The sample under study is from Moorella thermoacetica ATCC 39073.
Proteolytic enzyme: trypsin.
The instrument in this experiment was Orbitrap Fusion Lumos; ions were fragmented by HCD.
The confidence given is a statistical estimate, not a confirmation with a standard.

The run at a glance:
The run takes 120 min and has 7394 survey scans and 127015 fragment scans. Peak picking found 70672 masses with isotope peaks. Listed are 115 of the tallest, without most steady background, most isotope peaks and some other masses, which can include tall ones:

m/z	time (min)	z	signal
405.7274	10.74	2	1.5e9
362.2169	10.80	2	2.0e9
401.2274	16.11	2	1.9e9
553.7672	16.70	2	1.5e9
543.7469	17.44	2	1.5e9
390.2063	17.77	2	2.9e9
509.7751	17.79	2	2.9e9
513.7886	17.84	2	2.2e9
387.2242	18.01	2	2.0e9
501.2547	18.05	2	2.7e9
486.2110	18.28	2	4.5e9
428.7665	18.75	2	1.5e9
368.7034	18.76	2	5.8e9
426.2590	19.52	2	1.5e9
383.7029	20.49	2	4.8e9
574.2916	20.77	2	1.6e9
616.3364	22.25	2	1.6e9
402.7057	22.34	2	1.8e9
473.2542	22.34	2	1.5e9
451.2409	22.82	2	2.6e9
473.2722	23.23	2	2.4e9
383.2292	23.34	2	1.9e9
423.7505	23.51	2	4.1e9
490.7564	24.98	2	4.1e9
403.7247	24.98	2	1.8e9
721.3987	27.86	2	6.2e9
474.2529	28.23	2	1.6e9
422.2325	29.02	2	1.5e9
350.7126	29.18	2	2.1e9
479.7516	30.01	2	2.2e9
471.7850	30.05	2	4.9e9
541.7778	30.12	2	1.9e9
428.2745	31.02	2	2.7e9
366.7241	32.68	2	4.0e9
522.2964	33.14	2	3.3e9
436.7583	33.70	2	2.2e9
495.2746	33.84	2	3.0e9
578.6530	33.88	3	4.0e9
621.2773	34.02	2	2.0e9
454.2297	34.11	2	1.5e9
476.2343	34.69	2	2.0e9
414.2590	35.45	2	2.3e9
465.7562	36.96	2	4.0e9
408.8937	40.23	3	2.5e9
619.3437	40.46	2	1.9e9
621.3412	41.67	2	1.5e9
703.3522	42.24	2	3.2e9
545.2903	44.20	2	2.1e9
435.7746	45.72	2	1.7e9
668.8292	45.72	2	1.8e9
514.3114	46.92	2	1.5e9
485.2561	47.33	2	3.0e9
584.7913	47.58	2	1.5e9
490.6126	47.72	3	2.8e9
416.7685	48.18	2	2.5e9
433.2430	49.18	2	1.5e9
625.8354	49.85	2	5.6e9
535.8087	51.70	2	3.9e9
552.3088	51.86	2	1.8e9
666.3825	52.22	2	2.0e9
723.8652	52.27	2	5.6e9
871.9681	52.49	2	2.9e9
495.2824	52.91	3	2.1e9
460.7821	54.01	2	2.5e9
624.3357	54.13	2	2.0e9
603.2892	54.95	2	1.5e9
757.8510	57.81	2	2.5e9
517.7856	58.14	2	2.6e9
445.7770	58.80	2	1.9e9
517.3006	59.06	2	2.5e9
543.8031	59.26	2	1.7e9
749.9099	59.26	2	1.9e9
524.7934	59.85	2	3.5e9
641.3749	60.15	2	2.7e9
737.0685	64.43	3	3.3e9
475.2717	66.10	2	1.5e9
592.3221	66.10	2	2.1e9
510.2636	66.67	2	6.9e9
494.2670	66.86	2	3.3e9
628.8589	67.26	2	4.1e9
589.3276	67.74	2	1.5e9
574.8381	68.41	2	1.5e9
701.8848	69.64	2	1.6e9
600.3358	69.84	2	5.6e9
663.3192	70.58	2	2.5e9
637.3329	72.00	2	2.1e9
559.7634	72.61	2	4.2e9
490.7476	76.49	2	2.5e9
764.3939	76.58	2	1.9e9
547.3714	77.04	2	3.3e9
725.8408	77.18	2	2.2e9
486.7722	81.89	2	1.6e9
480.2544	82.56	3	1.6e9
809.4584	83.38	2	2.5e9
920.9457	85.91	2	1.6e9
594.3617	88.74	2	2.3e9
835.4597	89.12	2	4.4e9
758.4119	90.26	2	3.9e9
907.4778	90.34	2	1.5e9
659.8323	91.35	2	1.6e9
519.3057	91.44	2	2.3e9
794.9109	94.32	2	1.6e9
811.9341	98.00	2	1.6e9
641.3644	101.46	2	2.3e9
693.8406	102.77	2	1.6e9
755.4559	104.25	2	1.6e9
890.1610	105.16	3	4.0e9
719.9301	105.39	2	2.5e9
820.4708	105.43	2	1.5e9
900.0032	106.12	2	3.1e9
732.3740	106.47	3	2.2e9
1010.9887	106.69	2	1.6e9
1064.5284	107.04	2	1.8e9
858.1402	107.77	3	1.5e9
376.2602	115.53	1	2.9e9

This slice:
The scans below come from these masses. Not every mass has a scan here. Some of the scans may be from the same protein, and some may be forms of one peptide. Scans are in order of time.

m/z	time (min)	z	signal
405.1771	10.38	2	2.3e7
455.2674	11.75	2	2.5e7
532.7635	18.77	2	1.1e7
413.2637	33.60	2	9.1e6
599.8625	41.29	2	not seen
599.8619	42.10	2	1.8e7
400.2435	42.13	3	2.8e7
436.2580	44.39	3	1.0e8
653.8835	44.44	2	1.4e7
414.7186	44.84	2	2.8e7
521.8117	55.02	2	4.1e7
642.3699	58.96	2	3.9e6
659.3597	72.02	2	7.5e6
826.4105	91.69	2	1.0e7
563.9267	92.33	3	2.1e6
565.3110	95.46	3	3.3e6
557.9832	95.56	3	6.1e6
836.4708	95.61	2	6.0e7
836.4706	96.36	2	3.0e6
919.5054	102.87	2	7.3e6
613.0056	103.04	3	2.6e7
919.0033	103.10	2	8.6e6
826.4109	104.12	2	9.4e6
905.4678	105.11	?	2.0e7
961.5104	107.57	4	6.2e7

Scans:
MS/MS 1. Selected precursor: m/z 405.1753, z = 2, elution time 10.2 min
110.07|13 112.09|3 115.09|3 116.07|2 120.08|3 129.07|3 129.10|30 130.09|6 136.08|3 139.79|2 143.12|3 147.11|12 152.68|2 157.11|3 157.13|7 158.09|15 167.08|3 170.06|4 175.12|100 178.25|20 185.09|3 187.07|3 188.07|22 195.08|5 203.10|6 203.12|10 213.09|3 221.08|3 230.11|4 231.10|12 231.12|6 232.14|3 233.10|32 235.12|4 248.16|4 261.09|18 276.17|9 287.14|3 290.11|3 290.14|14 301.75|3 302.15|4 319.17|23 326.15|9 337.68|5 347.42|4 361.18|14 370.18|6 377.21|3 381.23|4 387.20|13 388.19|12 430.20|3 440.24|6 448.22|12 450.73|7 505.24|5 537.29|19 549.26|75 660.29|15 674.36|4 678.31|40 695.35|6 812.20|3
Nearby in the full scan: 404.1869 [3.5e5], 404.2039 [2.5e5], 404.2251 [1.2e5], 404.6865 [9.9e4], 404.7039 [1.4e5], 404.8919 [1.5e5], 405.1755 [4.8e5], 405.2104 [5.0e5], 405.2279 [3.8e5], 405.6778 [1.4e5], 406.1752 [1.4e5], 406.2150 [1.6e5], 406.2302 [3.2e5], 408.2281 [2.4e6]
Ions assigned: y1 +R at 175.12, y2 +G at 232.14, y3 +S at 319.17, y4 +E at 448.22, y5 +T at 549.26, y6 +E at 678.31, b2 +ME at 261.09, y1-H2O at 157.11, y1-NH3 at 158.09, y3-NH3 at 302.15, y4-H2O at 430.20, y6-H2O at 660.29, a2 at 233.10, R-NH3 immonium at 112.09
Top hit: METESGR
Reliability: 99%
From: Ribose-phosphate pyrophosphokinase (prs, Q2RMC4)

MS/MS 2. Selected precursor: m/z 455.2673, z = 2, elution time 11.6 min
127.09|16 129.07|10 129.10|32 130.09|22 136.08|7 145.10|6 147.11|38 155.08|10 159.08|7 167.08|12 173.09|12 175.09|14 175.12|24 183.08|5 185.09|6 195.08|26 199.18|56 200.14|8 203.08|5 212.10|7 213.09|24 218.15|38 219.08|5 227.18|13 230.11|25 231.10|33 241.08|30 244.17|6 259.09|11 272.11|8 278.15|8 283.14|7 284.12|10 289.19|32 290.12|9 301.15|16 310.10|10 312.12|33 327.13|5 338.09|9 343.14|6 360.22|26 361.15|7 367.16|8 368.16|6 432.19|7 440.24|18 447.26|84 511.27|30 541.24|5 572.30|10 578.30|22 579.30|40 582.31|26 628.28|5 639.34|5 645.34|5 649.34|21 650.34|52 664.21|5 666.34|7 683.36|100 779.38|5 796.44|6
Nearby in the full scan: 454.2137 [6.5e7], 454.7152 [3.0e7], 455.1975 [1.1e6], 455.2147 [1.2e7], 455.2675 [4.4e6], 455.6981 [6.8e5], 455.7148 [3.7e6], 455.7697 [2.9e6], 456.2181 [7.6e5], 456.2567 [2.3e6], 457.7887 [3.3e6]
Ions assigned: y1 +R at 175.12, y4 +GAH at 440.24, y5 +A at 511.27, y6 +A at 582.31, y7 +T at 683.36, y8 +I at 796.44, b2 +LI at 227.18, y7-NH3 at 666.34, a2 at 199.18, internal TAAG at 301.15
Top hit: LITAAGAHR
Reliability: 99%
From: Ribose-phosphate pyrophosphokinase (prs, Q2RMC4)

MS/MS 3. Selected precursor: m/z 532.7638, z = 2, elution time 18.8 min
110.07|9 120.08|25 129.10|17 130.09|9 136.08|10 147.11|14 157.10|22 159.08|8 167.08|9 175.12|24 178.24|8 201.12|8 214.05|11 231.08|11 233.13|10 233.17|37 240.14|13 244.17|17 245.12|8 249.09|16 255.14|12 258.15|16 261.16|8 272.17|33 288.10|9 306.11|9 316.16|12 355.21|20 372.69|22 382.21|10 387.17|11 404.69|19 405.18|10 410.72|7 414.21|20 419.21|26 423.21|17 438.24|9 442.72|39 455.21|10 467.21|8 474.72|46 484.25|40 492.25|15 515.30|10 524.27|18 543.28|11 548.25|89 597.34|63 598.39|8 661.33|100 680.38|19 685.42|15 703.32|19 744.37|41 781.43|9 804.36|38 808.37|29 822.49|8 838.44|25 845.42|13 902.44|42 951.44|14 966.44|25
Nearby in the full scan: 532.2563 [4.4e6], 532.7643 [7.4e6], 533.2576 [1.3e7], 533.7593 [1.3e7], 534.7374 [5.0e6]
Ions assigned: y1 +K at 147.11, y2 +P at 244.17, y5 +NAN at 543.28, y6 +C(+57.02) at 703.32, y7 +T at 804.36, y8 +F at 951.44, b2 +IF at 261.16, y1-H2O at 129.10, y1-NH3 at 130.09, y8-H2O 2+ at 467.21, a2 at 233.17, F immonium at 120.08
Top hit: IFTC(+57.02)NANPK
Reliability: 99%
From: Ribose-phosphate pyrophosphokinase (prs, Q2RMC4)
Likely also present: VGTM(+15.99)IEM(+15.99)PR (2+), giving b2 at 157.10, y1 at 175.12, b3 at 258.15, y2 at 272.17, y3 at 419.21, y4 at 548.25, y5 at 661.33, y6 at 808.37, y8 at 966.44

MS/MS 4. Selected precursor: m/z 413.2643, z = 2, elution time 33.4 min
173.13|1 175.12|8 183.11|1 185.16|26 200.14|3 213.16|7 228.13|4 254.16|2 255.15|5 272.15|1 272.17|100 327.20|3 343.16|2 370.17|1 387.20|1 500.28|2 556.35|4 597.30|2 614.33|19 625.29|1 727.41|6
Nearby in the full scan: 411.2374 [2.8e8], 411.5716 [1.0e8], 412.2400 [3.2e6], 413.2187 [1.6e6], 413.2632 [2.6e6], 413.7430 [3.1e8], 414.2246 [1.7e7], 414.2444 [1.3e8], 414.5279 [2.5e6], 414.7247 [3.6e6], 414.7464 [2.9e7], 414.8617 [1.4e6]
Ions assigned: y1 +R at 175.12, y2 +P at 272.17, y3 +D at 387.20, y4 +I at 500.28, y2-H2O at 254.16, y2-NH3 at 255.15, y3-NH3 at 370.17, internal IV-CO at 185.16, internal IV at 213.16
Top hit: IIVIDPR
Reliability: 85%

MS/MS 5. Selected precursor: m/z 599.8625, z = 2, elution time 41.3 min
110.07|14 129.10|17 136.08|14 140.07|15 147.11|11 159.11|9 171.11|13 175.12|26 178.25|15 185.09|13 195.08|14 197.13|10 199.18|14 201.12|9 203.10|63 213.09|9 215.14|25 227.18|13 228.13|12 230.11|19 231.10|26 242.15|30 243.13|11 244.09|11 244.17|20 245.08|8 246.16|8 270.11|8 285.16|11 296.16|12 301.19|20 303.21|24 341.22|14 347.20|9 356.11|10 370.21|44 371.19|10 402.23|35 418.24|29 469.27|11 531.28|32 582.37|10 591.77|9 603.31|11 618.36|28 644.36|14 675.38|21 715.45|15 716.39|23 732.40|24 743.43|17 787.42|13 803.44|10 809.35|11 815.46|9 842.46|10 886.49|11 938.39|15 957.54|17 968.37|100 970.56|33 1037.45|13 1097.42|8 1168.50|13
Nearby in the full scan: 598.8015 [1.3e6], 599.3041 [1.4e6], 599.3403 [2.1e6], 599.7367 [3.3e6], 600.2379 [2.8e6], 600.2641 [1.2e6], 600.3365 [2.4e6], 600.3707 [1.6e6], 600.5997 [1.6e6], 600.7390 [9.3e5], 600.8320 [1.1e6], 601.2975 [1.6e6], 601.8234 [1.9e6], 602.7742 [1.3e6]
Ions assigned: y1 +R at 175.12, y2 +K at 303.21, y3 +D at 418.24, y6 +AII at 715.45, b2 +IG at 171.11, b3 +A at 242.15, b4 +E at 371.19
Top hit: IGAEIAIIDKR
Reliability: 90%
From: Ribose-phosphate pyrophosphokinase (prs, Q2RMC4)
Likely also present: EIAAVINGGEVK (2+), giving y1 at 147.11, b2 at 243.13, y6 at 603.31, y7 at 716.39, y8 at 815.46, y10 at 957.54

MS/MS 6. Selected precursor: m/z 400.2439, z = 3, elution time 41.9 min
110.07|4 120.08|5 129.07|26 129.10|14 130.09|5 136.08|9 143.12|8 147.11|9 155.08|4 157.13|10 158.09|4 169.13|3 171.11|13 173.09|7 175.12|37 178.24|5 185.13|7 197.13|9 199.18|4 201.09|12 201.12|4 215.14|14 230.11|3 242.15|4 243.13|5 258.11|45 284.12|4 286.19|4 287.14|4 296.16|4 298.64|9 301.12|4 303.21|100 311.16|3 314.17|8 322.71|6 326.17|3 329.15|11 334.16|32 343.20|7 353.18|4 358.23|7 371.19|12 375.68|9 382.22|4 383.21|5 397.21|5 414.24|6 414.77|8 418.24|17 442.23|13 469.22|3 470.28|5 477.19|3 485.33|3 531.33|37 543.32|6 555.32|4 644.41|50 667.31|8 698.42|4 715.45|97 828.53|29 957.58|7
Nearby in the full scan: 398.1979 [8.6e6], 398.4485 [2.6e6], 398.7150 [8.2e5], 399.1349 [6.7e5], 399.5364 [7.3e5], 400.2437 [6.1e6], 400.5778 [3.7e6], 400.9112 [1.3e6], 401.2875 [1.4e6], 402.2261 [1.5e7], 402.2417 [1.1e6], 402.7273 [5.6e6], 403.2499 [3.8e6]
The same neutral mass as scan 5, in a different charge state. Shared peaks include that scan's b2, b3, b4, y1, y2, y3 and y6.
Ions assigned: y1 +R at 175.12, y2 +K at 303.21, y3 +D at 418.24, y4 +I at 531.33, y5 +I at 644.41, y5 2+ at 322.71, y6 +A at 715.45, y6 2+ at 358.23, y7 +I at 828.53, y7 2+ at 414.77, y8 +E at 957.58, y10 2+ +GA at 543.32, b2 +IG at 171.11, b3 +A at 242.15, b4 +E at 371.19, b6 +IA at 555.32, y1-NH3 at 158.09, y2-NH3 at 286.19, y6-NH3 at 698.42, y8-H2O 2+ at 470.28, b4-H2O at 353.18, a2 at 143.12, a4 at 343.20, internal GA at 129.07, internal IA-CO at 157.13, internal AE-CO at 173.09, internal IA at 185.13, internal AE at 201.09, internal EI-CO at 215.14, internal EI at 243.13, internal GAE at 258.11, internal AEI-H2O at 296.16, internal AEI at 314.17
Top hit: IGAEIAIIDKR
Reliability: 99%
From: Ribose-phosphate pyrophosphokinase (prs, Q2RMC4)

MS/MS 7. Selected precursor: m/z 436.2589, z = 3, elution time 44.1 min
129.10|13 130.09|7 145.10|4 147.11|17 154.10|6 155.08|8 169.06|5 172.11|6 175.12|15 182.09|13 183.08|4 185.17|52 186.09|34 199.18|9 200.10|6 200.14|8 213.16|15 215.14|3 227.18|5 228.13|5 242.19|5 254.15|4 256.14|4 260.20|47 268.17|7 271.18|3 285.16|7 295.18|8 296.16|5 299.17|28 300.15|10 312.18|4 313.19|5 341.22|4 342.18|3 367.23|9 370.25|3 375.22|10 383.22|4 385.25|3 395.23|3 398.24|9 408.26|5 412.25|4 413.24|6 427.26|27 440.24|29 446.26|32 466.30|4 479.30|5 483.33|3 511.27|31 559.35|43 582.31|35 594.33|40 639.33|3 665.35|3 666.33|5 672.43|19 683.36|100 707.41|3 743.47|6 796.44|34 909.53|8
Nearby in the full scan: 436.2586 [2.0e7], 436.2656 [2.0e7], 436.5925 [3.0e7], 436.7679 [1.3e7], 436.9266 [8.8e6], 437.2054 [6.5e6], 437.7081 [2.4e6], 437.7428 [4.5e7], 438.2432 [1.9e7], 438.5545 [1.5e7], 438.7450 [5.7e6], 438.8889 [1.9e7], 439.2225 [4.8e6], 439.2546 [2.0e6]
Against scan 2, the neutral mass is about 397.23 Da heavier. Recurring here: that scan's y1, y4, y6, y7 and y8.
Ions assigned: y1 +R at 175.12, y2 +H at 312.18, y3 +A at 383.22, y4 +G at 440.24, y5 2+ +A at 256.14, y6 +A at 582.31, y7 +T at 683.36, y7 2+ at 342.18, y8 +I at 796.44, y9 +L at 909.53, b2 +LV at 213.16, b4 +AN at 398.24, y7-H2O at 665.35, y7-NH3 at 666.33, y9-H2O 2+ at 446.26, a2 at 185.17, internal AN at 186.09, internal LI-CO at 199.18, internal NL-CO at 200.14, internal IT at 215.14, internal LI at 227.18, internal NL at 228.13, internal VAN at 285.16, internal ANL at 299.17, internal NLI at 341.22, internal ANLI at 412.25
Top hit: LVANLITAAGAHR
Reliability: 99%
From: Ribose-phosphate pyrophosphokinase (prs, Q2RMC4)
Likely also present: QAILADLK (2+), giving y1 at 147.11, b2 at 200.10, y2 at 260.20, b3 at 313.19, y3 at 375.22, y5 at 559.35, y6 at 672.43, y7 at 743.47

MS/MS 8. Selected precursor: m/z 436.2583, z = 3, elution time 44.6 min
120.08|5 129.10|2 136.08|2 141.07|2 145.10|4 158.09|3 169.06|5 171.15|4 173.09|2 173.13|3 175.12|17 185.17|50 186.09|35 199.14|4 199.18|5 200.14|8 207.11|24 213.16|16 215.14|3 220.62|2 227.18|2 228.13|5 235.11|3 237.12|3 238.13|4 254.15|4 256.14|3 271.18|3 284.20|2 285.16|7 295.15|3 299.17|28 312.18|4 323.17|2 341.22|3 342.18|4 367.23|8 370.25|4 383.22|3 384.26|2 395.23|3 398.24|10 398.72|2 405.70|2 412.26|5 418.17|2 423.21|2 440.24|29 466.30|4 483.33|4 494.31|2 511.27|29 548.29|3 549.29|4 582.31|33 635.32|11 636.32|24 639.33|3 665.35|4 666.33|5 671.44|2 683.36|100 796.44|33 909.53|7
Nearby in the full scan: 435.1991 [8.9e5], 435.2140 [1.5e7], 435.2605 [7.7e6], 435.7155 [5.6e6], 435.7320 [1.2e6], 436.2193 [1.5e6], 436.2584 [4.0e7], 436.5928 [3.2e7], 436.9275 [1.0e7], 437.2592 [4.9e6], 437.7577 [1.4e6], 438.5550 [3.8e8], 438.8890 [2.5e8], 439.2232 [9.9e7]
Same precursor as scan 7 and at about the same time. Recurring here: that scan's y3, y4, y5 2+, y6, y7, y7 2+, y8 and y9.
Ions assigned: y1 +R at 175.12, y2 +H at 312.18, y3 +A at 383.22, y4 +G at 440.24, y4 2+ at 220.62, y5 2+ +A at 256.14, y6 +A at 582.31, y7 +T at 683.36, y7 2+ at 342.18, y8 +I at 796.44, y8 2+ at 398.72, y9 +L at 909.53, b2 +LV at 213.16, b3 +A at 284.20, b4 +N at 398.24, y1-NH3 at 158.09, y2-NH3 at 295.15, y4-NH3 at 423.21, y7-H2O at 665.35, y7-NH3 at 666.33, a2 at 185.17, a4 at 370.25, internal TA-CO at 145.10, internal TA at 173.09, internal AN at 186.09, internal LI-CO at 199.18, internal NL-CO at 200.14, internal IT at 215.14, internal LI at 227.18, internal NL at 228.13, internal VAN at 285.16, internal ANL at 299.17, internal NLI at 341.22, internal ANLI at 412.26
Top hit: LVANLITAAGAHR
Reliability: 99%
From: Ribose-phosphate pyrophosphokinase (prs, Q2RMC4)

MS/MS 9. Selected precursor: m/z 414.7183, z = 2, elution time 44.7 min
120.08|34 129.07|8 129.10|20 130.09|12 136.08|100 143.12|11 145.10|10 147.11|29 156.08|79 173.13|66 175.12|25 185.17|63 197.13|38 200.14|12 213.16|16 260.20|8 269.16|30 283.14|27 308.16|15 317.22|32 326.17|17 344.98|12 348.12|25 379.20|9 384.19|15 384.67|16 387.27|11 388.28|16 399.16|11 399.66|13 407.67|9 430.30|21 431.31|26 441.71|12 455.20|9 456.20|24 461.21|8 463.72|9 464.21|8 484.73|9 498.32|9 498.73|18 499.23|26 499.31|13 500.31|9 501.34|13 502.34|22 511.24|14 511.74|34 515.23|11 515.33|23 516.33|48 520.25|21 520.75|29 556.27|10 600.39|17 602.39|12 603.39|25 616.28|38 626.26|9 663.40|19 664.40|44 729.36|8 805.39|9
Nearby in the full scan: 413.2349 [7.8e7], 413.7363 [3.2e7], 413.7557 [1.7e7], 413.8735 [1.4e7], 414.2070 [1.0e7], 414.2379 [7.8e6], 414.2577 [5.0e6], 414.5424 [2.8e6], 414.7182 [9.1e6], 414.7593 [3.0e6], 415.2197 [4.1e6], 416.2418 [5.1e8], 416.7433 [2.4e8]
Ions assigned: y1 +H at 156.08, y2 +L at 269.16, y3 +D at 384.19, y4 +M at 515.23, y5 +T at 616.28, y6 +L at 729.36, b2 +VL at 213.16, a2 at 185.17
Top hit: VLTMDLH
Reliability: 99%
From: Ribose-phosphate pyrophosphokinase (prs, Q2RMC4)

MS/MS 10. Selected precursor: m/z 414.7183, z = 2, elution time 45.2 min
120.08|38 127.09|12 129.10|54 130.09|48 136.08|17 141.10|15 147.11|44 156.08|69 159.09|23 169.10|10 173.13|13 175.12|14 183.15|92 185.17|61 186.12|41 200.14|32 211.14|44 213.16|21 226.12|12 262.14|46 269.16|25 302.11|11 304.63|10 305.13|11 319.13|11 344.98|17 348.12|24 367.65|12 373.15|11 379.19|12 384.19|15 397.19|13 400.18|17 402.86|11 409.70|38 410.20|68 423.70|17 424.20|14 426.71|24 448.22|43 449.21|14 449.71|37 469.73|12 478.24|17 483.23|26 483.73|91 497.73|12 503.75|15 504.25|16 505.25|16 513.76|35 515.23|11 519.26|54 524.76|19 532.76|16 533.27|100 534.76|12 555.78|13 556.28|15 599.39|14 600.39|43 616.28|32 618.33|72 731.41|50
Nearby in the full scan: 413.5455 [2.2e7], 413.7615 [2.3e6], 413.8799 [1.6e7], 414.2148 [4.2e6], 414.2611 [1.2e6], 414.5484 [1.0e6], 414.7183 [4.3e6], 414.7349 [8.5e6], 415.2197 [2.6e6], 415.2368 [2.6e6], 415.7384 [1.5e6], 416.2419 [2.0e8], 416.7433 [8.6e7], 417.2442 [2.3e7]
Same precursor as scan 9. The peaks in common include that scan's b2, y1, y2, y3, y4 and y5.
Ions assigned: y1 +H at 156.08, y2 +L at 269.16, y3 +D at 384.19, y4 +M at 515.23, y5 +T at 616.28, b2 +VL at 213.16, a2 at 185.17
Top hit: VLTMDLH
Reliability: 75%
From: Ribose-phosphate pyrophosphokinase (prs, Q2RMC4), if the peptide is right

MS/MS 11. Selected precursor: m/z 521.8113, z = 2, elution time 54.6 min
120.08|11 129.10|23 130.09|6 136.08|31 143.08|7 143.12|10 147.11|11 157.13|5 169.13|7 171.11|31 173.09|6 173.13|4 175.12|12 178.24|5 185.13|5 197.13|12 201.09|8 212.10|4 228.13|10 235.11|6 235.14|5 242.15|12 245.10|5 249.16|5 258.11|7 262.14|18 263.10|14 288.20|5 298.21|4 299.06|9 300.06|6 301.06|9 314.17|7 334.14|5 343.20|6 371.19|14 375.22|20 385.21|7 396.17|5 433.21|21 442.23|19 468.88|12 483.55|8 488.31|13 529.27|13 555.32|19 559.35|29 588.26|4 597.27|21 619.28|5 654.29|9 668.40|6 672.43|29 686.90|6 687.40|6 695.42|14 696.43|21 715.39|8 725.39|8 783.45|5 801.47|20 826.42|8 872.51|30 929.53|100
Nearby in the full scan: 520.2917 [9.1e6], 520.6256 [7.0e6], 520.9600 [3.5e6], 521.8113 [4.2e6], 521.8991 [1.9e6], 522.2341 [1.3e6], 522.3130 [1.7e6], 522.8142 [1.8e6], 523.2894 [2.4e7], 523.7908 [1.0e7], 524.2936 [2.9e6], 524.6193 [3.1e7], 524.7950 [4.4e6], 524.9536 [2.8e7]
Compared with scan 6, the neutral mass is about 156.10 Da lighter. Recurring here: scan 6's b2, b3, b4 and b6. Shifted by that mass: scan 6's y2 to 147.11 (y1 here), y3 to 262.14 (y2 here), y4 to 375.22 (y3 here), y5 to 488.31 (y4 here), y6 to 559.35 (y5 here).
Ions assigned: y1 +K at 147.11, y2 +D at 262.14, y3 +I at 375.22, y4 +I at 488.31, y5 +A at 559.35, y6 +I at 672.43, y7 +E at 801.47, y8 +A at 872.51, y9 +G at 929.53, b2 +IG at 171.11, b3 +A at 242.15, b4 +E at 371.19, b6 +IA at 555.32, b7 +I at 668.40, y1-H2O at 129.10, y1-NH3 at 130.09, y7-H2O at 783.45, a2 at 143.12, a4 at 343.20, internal IA-CO at 157.13, internal AE-CO at 173.09, internal IA at 185.13, internal AE at 201.09, internal GAE at 258.11, internal IAI at 298.21, internal AEI at 314.17, internal AEIA at 385.21
Top hit: IGAEIAIIDK
Reliability: 99%
From: Ribose-phosphate pyrophosphokinase (prs, Q2RMC4)

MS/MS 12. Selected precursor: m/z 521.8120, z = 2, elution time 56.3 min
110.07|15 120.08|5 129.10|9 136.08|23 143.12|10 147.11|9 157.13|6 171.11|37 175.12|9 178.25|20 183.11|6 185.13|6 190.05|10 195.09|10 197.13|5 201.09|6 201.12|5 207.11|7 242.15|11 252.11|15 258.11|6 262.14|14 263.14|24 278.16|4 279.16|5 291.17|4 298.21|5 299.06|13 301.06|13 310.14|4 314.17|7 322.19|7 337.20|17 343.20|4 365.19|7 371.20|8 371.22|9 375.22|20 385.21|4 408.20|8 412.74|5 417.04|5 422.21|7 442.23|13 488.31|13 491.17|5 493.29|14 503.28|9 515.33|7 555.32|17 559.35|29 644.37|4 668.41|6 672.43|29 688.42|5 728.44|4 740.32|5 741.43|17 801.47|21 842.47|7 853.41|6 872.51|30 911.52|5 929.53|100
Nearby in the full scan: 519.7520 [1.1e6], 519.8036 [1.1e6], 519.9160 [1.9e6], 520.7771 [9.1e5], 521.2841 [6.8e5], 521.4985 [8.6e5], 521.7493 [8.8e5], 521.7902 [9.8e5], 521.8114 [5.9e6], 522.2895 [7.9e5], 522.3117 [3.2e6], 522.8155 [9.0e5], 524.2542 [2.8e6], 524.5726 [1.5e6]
The same precursor as scan 11, but 2 min later. The peaks in common include that scan's y2, y3, y4, y5, y6, y7, y8 and y9.
Ions assigned: y1 +K at 147.11, y2 +D at 262.14, y3 +I at 375.22, y4 +I at 488.31, y5 +A at 559.35, y6 +I at 672.43, y7 +E at 801.47, y8 +A at 872.51, y9 +G at 929.53, b2 +IG at 171.11, b3 +A at 242.15, b6 +EIA at 555.32, y1-H2O at 129.10, y9-H2O at 911.52, a2 at 143.12, internal IA-CO at 157.13, internal IA at 185.13, internal AE at 201.09, internal GAE at 258.11, internal IAI at 298.21, internal AEI at 314.17, internal AEIA at 385.21
Top hit: IGAEIAIIDK
Reliability: 99%
From: Ribose-phosphate pyrophosphokinase (prs, Q2RMC4)

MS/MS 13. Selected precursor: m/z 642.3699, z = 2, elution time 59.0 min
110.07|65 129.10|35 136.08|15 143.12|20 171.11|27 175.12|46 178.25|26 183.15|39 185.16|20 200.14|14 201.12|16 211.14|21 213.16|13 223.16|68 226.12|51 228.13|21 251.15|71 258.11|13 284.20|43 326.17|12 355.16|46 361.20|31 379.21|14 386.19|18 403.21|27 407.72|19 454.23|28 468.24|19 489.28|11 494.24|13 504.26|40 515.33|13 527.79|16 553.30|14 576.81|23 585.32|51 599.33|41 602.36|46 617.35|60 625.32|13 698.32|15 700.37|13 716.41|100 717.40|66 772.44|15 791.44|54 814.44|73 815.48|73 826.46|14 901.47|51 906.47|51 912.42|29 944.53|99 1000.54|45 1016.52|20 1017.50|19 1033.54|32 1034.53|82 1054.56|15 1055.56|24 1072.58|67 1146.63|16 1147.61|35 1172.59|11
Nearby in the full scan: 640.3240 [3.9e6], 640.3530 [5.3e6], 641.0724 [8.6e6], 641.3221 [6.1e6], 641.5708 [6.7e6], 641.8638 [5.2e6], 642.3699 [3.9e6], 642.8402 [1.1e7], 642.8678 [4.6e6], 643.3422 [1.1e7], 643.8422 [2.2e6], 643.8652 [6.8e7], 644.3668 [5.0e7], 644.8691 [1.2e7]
Ions assigned: y1 +R at 175.12, y5 at 489.28, y6 +L at 602.36, y8 +PD at 814.44, y8 2+ at 407.72, y9 +S at 901.47, y10 +V at 1000.54, b2 +AV at 171.11, b3 +I at 284.20, y7-NH3 at 700.37, a2 at 143.12, internal LGG at 228.13, internal PDL at 326.17
Top hit: AVIVSPDLGGVTR
Reliability: 99%
From: Ribose-phosphate pyrophosphokinase (prs, Q2RMC4)
Likely also present: LPQEVVITPMR (2+), giving b2 at 211.14, y3 at 403.21, b4 at 468.24, y4 at 504.26, y5 at 617.35, y6 at 716.41, y7 at 815.48, y8 at 944.53, y9 at 1072.58

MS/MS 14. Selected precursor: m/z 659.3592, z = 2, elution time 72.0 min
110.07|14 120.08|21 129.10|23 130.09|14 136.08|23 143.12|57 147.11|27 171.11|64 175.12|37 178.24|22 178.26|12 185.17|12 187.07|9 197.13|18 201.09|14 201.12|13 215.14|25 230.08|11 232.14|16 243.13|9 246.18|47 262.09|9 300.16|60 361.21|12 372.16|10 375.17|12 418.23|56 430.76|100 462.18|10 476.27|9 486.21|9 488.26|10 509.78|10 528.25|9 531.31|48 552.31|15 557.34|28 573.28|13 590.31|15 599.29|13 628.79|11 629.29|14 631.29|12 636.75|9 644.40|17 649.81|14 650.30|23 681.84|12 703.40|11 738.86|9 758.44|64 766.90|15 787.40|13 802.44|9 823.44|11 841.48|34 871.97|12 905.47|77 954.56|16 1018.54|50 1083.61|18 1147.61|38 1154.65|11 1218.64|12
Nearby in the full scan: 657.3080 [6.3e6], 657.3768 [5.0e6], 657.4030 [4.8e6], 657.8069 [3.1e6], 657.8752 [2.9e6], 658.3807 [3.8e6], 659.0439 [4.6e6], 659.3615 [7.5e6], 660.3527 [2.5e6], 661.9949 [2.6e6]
Ions assigned: y1 +K at 147.11, y2 +V at 246.18, y3 +D at 361.21, y4 +G at 418.23, y5 +I at 531.31, y6 +L at 644.40, y7 +N at 758.44, y8 +M(+15.99) at 905.47, y9 2+ +I at 509.78, y10 +E at 1147.61, y11 +A at 1218.64, b2 +VA at 171.11, b3 +E at 300.16, b7 at 787.40, y1-H2O at 129.10, y1-NH3 at 130.09, y8-CH4SO at 841.48, y9-CH4SO at 954.56, y10-CH4SO at 1083.61, y11-CH4SO at 1154.65, a2 at 143.12, internal AE at 201.09, internal EI-CO at 215.14, internal EI at 243.13, internal M(+15.99)N at 262.09, internal IM(+15.99)N at 375.17, internal IM(+15.99)NL at 488.26
Top hit: VAEIM(+15.99)NLIGDVK
Reliability: 99%
From: Ribose-phosphate pyrophosphokinase (prs, Q2RMC4)

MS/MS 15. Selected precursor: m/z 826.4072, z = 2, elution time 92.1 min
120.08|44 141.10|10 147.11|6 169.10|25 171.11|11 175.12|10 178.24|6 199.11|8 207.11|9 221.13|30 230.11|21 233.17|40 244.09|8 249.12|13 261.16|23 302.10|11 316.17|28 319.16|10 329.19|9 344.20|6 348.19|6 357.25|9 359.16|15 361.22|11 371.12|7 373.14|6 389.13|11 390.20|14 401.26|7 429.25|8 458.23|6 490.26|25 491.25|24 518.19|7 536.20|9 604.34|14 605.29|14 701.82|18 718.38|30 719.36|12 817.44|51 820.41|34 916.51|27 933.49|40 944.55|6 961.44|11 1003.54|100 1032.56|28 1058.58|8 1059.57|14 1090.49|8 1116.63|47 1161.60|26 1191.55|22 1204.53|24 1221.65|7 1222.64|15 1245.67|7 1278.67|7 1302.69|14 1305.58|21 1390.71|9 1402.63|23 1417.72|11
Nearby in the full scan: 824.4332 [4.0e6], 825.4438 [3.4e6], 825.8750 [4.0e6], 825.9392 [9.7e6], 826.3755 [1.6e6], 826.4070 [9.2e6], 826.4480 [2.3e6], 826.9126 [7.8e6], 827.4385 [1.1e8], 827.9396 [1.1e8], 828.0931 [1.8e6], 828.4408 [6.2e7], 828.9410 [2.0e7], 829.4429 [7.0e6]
Ions assigned: y1 +R at 175.12, y3 +SV at 361.22, y4 +E at 490.26, y5 +D at 605.29, y6 +I at 718.38, y7 +V at 817.44, y8 +V at 916.51, y9 +S at 1003.54, y10 +I at 1116.63, y11 +E at 1245.67, y12 +G at 1302.69, y13 +D at 1417.72, b5 at 536.20, y3-NH3 at 344.20, b5-H2O at 518.19, a2 at 207.11, internal DGE at 302.10, internal SDGE at 389.13, F immonium at 120.08
Top hit: FSDGEISVVIDESVR
Reliability: 90%
From: Ribose-phosphate pyrophosphokinase (prs, Q2RMC4)

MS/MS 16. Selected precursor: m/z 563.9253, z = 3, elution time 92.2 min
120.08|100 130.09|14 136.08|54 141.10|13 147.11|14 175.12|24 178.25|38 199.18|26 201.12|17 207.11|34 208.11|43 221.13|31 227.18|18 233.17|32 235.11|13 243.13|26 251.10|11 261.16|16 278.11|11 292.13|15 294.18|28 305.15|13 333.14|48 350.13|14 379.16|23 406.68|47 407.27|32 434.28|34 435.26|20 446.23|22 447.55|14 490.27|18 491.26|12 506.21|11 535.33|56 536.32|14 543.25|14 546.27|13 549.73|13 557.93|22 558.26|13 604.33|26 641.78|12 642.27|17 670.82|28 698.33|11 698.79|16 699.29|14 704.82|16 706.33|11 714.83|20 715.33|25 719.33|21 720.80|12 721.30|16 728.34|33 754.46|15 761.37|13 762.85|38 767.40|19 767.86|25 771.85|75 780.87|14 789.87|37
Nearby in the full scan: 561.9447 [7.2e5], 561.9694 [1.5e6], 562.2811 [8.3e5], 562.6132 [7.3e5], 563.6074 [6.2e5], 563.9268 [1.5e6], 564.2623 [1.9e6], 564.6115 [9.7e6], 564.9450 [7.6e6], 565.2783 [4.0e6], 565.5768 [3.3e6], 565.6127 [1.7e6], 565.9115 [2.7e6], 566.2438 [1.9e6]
Ions assigned: no ion series assigned
Top hit: unassigned

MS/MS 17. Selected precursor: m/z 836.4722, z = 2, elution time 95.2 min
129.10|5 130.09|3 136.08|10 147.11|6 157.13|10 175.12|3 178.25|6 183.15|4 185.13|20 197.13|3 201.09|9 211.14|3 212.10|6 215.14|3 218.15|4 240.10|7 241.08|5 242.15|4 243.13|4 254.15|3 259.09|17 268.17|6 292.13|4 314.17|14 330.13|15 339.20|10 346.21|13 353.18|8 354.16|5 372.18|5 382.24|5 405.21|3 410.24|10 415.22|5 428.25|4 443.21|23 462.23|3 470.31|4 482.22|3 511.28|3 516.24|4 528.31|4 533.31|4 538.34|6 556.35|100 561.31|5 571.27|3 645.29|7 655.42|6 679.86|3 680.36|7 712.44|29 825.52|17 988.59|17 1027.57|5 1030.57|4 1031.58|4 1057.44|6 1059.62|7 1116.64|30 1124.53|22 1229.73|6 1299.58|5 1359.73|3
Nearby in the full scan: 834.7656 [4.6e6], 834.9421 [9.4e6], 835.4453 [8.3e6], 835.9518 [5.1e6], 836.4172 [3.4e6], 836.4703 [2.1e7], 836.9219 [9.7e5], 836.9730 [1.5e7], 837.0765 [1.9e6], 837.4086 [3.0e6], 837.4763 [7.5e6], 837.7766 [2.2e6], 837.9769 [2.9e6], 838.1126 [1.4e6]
Ions assigned: y1 +K at 147.11, y2 +A at 218.15, y4 +GA at 346.21, y6 +PL at 556.35, y7 +V at 655.42, y8 +G at 712.44, y9 +L at 825.52, y10 +Y at 988.59, y11 +A at 1059.62, y12 +G at 1116.64, y13 +I at 1229.73, b2 +LA at 185.13, b3 +E at 314.17, b4 +E at 443.21, y1-H2O at 129.10, y1-NH3 at 130.09, a2 at 157.13, internal PL-CO at 183.15, internal VP at 197.13, internal AE at 201.09, internal PL at 211.14, internal EI-CO at 215.14, internal EE-H2O at 241.08, internal IGA at 242.15, internal EI at 243.13, internal GVP at 254.15, internal EE at 259.09, internal PLG at 268.17, internal GAY at 292.13, internal AEE at 330.13, internal PLGA at 339.20, internal EEI-H2O at 354.16, internal EEI at 372.18, internal PLGAA at 410.24, Y immonium at 136.08
Top hit: LAEEIGAYLGVPLGAAK
Reliability: 99%
From: Ribose-phosphate pyrophosphokinase (prs, Q2RMC4)

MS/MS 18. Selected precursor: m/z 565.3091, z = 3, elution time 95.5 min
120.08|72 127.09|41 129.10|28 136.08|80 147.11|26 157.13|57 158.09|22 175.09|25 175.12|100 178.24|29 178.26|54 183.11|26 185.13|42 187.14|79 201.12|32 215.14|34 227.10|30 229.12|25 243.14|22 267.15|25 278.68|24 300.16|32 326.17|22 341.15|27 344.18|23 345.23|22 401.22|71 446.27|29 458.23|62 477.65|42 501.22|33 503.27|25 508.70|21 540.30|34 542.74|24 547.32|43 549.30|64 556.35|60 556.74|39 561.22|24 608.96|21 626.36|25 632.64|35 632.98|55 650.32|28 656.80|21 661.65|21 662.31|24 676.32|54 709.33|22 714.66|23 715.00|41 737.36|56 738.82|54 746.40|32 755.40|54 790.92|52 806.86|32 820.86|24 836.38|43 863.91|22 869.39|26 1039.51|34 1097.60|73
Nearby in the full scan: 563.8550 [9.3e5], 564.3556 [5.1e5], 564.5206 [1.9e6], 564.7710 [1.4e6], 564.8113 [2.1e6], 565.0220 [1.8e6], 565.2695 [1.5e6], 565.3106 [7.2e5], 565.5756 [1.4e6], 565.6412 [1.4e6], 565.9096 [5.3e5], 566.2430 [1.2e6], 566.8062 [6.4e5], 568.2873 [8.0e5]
Ions assigned: y1 +K at 147.11, y6 at 556.35, y6 2+ at 278.68, y15 2+ at 755.40, y16 2+ +A at 790.92, b2 +LA at 185.13, b8 at 869.39, b10 +LG at 1039.51, y1-H2O at 129.10, y2-NH3 at 201.12, y15-H2O 2+ at 746.40, a2 at 157.13, Y immonium at 136.08
Top hit: LAEEIGAYLGVPLGAAK plus a sodium ion in place of a proton (+21.982 Da), site not determined
Reliability: 40%
From: Ribose-phosphate pyrophosphokinase (prs, Q2RMC4), if the peptide is right

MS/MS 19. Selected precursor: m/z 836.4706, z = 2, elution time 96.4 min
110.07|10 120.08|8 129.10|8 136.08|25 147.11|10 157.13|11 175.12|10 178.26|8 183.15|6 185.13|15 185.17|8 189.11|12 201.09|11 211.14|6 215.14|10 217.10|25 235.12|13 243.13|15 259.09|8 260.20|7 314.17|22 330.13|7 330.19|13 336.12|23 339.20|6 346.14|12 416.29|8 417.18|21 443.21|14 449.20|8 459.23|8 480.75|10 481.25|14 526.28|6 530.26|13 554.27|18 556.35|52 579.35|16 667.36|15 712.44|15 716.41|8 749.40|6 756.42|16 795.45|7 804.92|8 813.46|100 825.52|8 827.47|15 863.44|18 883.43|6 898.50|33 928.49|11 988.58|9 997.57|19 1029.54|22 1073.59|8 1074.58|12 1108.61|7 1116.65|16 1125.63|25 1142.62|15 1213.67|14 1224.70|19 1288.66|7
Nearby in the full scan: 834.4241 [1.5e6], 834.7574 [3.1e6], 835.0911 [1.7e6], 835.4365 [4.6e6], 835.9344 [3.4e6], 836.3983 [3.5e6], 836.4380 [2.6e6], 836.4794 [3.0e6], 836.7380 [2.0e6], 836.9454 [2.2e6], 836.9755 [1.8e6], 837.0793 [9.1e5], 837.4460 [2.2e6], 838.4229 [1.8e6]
Same precursor as scan 17. Recurring here: scan 17's b3, b4, y1, y6, y8, y9, y10 and y12.
Ions assigned: y1 +K at 147.11, y6 at 556.35, y8 +GV at 712.44, y9 +L at 825.52, y10 +Y at 988.58, y12 +GA at 1116.65, b2 +LA at 185.13, b3 +E at 314.17, b4 +E at 443.21, b12 at 1213.67, y1-H2O at 129.10, a2 at 157.13, prec-H2O 2+ at 827.47, internal AEE at 330.13, internal PLGA at 339.20, Y immonium at 136.08
Top hit: LAEEIGAYLGVPLGAAK
Reliability: 99%
From: Ribose-phosphate pyrophosphokinase (prs, Q2RMC4)

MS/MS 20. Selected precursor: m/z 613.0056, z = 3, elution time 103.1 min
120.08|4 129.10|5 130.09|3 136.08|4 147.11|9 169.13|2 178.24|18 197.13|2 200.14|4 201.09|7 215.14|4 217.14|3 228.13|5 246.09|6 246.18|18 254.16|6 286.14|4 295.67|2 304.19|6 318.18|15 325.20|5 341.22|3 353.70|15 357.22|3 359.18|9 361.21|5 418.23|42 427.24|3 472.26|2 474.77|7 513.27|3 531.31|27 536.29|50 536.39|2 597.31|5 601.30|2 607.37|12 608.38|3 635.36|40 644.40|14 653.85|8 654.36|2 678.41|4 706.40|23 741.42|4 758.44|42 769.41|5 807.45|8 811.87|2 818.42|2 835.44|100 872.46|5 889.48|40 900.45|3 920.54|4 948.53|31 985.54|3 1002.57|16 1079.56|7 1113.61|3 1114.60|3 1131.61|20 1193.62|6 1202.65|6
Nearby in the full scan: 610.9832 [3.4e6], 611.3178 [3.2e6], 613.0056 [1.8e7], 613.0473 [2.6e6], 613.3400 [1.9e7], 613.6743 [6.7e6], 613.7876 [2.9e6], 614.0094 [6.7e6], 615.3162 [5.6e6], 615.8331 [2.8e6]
Against scan 14, this peptide measures about 519.29 Da heavier. Shared peaks include scan 14's y1, y2, y3, y4, y5, y6 and y7.
Ions assigned: y1 +K at 147.11, y2 +V at 246.18, y3 +D at 361.21, y4 +G at 418.23, y5 +I at 531.31, y6 +L at 644.40, y7 +N at 758.44, y8 +M at 889.48, y9 +I at 1002.57, y10 +E at 1131.61, y11 +A at 1202.65, b2 +RP at 254.16, b3 +A at 325.20, b5 +PN at 536.29, b6 +V at 635.36, b6 2+ at 318.18, b7 +A at 706.40, b7 2+ at 353.70, b8 +E at 835.44, b9 +I at 948.53, b9 2+ at 474.77, b10 +M at 1079.56, b11 +N at 1193.62, b11 2+ at 597.31, b12 2+ +L at 653.85, y1-H2O at 129.10, y1-NH3 at 130.09, y7-NH3 at 741.42, y8-NH3 at 872.46, y9-NH3 at 985.54, b8-NH3 at 818.42, a6 at 607.37, a8 at 807.45, internal NL-CO at 200.14, internal AE at 201.09, internal NL at 228.13, internal MN at 246.09, internal IGD at 286.14, internal NLI at 341.22, internal IMN at 359.18
Top hit: RPAPNVAEIMNLIGDVK
Reliability: 99%
From: Ribose-phosphate pyrophosphokinase (prs, Q2RMC4)

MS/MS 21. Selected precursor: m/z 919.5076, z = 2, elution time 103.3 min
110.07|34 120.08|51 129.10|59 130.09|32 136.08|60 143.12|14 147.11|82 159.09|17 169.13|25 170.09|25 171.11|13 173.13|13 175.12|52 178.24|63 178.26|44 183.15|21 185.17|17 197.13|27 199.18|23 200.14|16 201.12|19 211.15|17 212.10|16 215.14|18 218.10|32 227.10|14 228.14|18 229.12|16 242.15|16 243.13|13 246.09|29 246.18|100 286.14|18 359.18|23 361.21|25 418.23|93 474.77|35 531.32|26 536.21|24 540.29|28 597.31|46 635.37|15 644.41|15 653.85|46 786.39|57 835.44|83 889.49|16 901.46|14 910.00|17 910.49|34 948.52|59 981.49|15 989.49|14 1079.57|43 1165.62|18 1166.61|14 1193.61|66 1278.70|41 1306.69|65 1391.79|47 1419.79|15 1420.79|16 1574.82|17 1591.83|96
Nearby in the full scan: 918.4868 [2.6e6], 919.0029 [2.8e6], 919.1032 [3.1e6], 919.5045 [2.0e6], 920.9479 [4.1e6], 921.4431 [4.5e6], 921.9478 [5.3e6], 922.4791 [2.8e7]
Ions assigned: y1 +K at 147.11, y2 +V at 246.18, y3 +D at 361.21, y4 +G at 418.23, y5 +I at 531.32, y6 +L at 644.41, y8 +MN at 889.49, b6 at 635.37, b8 +AE at 835.44, b9 +I at 948.52, b9 2+ at 474.77, b10 +M at 1079.57, b10 2+ at 540.29, b11 +N at 1193.61, b11 2+ at 597.31, b12 +L at 1306.69, b12 2+ at 653.85, b13 +I at 1419.79, b15 +GD at 1591.83, y1-H2O at 129.10, y1-NH3 at 130.09, b15-NH3 at 1574.82, a11 at 1165.62, a12 at 1278.70, a13 at 1391.79, prec-H2O 2+ at 910.00, prec-NH3 2+ at 910.49, internal VA-CO at 143.12, internal VA at 171.11, internal NL-CO at 200.14, internal PN at 212.10, internal EI-CO at 215.14, internal MN-CO at 218.10, internal NL at 228.14, internal EI at 243.13, internal MN at 246.09, internal IGD at 286.14, internal IMN at 359.18, b13 isotope at 1420.79
Top hit: RPAPNVAEIMNLIGDVK selected as M+1
Reliability: 99%
From: Ribose-phosphate pyrophosphokinase (prs, Q2RMC4)

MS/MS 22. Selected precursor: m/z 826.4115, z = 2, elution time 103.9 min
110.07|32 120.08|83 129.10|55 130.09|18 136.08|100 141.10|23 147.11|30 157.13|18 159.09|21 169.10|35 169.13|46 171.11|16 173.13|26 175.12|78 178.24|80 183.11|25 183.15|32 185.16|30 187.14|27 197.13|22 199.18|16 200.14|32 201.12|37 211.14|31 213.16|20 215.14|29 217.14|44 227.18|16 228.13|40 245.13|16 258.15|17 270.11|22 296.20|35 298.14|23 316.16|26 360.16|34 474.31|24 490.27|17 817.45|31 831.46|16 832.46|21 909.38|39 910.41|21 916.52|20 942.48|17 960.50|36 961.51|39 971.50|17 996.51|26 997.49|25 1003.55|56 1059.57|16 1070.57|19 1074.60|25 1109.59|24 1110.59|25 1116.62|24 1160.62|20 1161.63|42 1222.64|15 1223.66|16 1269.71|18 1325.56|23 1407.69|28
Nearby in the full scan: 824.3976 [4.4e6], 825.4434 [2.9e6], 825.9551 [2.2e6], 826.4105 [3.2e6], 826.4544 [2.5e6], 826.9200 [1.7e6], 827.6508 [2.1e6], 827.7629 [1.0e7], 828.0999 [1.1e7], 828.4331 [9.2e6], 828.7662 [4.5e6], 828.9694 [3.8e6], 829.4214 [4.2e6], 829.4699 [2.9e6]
The same precursor as scan 15, but 12 min later. Recurring here: scan 15's y1, y4, y7, y8, y9 and y10.
Ions assigned: y1 +R at 175.12, y4 +ESV at 490.27, y7 +VID at 817.45, y8 +V at 916.52, y9 +S at 1003.55, y10 +I at 1116.62, F immonium at 120.08
Top hit: FSDGEISVVIDESVR
Reliability: 90%
From: Ribose-phosphate pyrophosphokinase (prs, Q2RMC4)

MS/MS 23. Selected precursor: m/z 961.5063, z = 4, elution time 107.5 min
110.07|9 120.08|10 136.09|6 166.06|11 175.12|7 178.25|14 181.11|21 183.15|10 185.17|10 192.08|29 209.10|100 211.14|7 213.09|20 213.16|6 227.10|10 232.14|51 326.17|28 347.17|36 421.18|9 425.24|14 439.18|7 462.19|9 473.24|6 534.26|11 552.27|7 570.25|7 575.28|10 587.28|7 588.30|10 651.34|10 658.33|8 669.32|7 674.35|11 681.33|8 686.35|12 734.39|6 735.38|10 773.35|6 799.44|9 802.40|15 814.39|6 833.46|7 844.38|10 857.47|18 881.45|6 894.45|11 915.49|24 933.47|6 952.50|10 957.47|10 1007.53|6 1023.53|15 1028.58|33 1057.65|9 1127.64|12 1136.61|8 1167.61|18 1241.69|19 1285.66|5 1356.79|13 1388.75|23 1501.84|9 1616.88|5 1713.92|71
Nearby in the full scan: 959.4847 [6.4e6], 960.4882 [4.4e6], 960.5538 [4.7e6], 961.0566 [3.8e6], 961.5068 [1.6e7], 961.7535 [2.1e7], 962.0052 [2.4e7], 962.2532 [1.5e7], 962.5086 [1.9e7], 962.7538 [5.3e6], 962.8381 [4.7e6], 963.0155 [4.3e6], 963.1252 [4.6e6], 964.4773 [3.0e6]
Ions assigned: y5 at 658.33, y6 +D at 773.35, y7 +A at 844.38, y8 +L at 957.47, y10 +PI at 1167.61, b2 +VL at 213.16, b8 at 881.45, b9 +A at 952.50, b10 +A at 1023.53, b11 +I at 1136.61, b22 3+ at 802.40, a2 at 185.17, H immonium at 110.07, F immonium at 120.08
Top hit: VLTMDLHAAAIQGFFDIPVDHLTAVPILADYFNSK
Reliability: 90%
From: Ribose-phosphate pyrophosphokinase (prs, Q2RMC4)
Likely also present: AHPDIFNVLLQVLDDGR (2+), giving y1 at 175.12, b2 at 209.10, y2 at 232.14, y3 at 347.17, y4 at 462.19, b5 at 534.26, y5 at 575.28, y6 at 674.35, b6 at 681.33, b8 at 894.45, y8 at 915.49, b9 at 1007.53, y9 at 1028.58, y10 at 1127.64, y11 at 1241.69, y12 at 1388.75, y13 at 1501.84, y15 at 1713.92

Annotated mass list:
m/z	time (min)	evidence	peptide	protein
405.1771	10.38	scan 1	METESGR	prs
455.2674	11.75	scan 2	LITAAGAHR	prs
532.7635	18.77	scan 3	IFTC(+57.02)NANPK	prs
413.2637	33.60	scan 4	IIVIDPR	-
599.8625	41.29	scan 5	IGAEIAIIDKR	prs
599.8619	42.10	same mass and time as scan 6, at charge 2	IGAEIAIIDKR	prs
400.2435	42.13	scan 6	IGAEIAIIDKR	prs
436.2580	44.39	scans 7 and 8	LVANLITAAGAHR	prs
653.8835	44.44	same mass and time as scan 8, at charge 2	LVANLITAAGAHR	prs
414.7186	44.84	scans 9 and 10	VLTMDLH	prs
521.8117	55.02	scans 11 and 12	IGAEIAIIDK	prs
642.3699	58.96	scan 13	AVIVSPDLGGVTR	prs
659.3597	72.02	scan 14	VAEIM(+15.99)NLIGDVK	prs
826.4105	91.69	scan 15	FSDGEISVVIDESVR	prs
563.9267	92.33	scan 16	no label	-
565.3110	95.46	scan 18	LAEEIGAYLGVPLGAAK and a sodium ion in place of a proton (+21.982 Da), position not fixed by the fragments (only a guess)	prs, if the peptide is right
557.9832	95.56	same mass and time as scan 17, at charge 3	LAEEIGAYLGVPLGAAK	prs
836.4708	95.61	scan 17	LAEEIGAYLGVPLGAAK	prs
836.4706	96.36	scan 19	LAEEIGAYLGVPLGAAK	prs
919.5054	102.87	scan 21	RPAPNVAEIMNLIGDVK selected as M+1	prs
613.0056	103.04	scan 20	RPAPNVAEIMNLIGDVK	prs
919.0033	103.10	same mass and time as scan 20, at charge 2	RPAPNVAEIMNLIGDVK	prs
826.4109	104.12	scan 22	FSDGEISVVIDESVR	prs
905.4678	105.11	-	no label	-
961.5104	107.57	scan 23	VLTMDLHAAAIQGFFDIPVDHLTAVPILADYFNSK	prs

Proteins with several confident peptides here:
- Scans 1, 2, 3, 5, 6, 7, 8, 9, 11, 12, 13, 14, 15, 17, 19, 20, 21, 22 and 23: 13 peptides of Ribose-phosphate pyrophosphokinase (prs, Q2RMC4). These scans cover residues 8-14, 17-42, 46-60, 122-169, 174-186 and 194-221 of its 322 residues. Scans 10 and 18 may belong here too.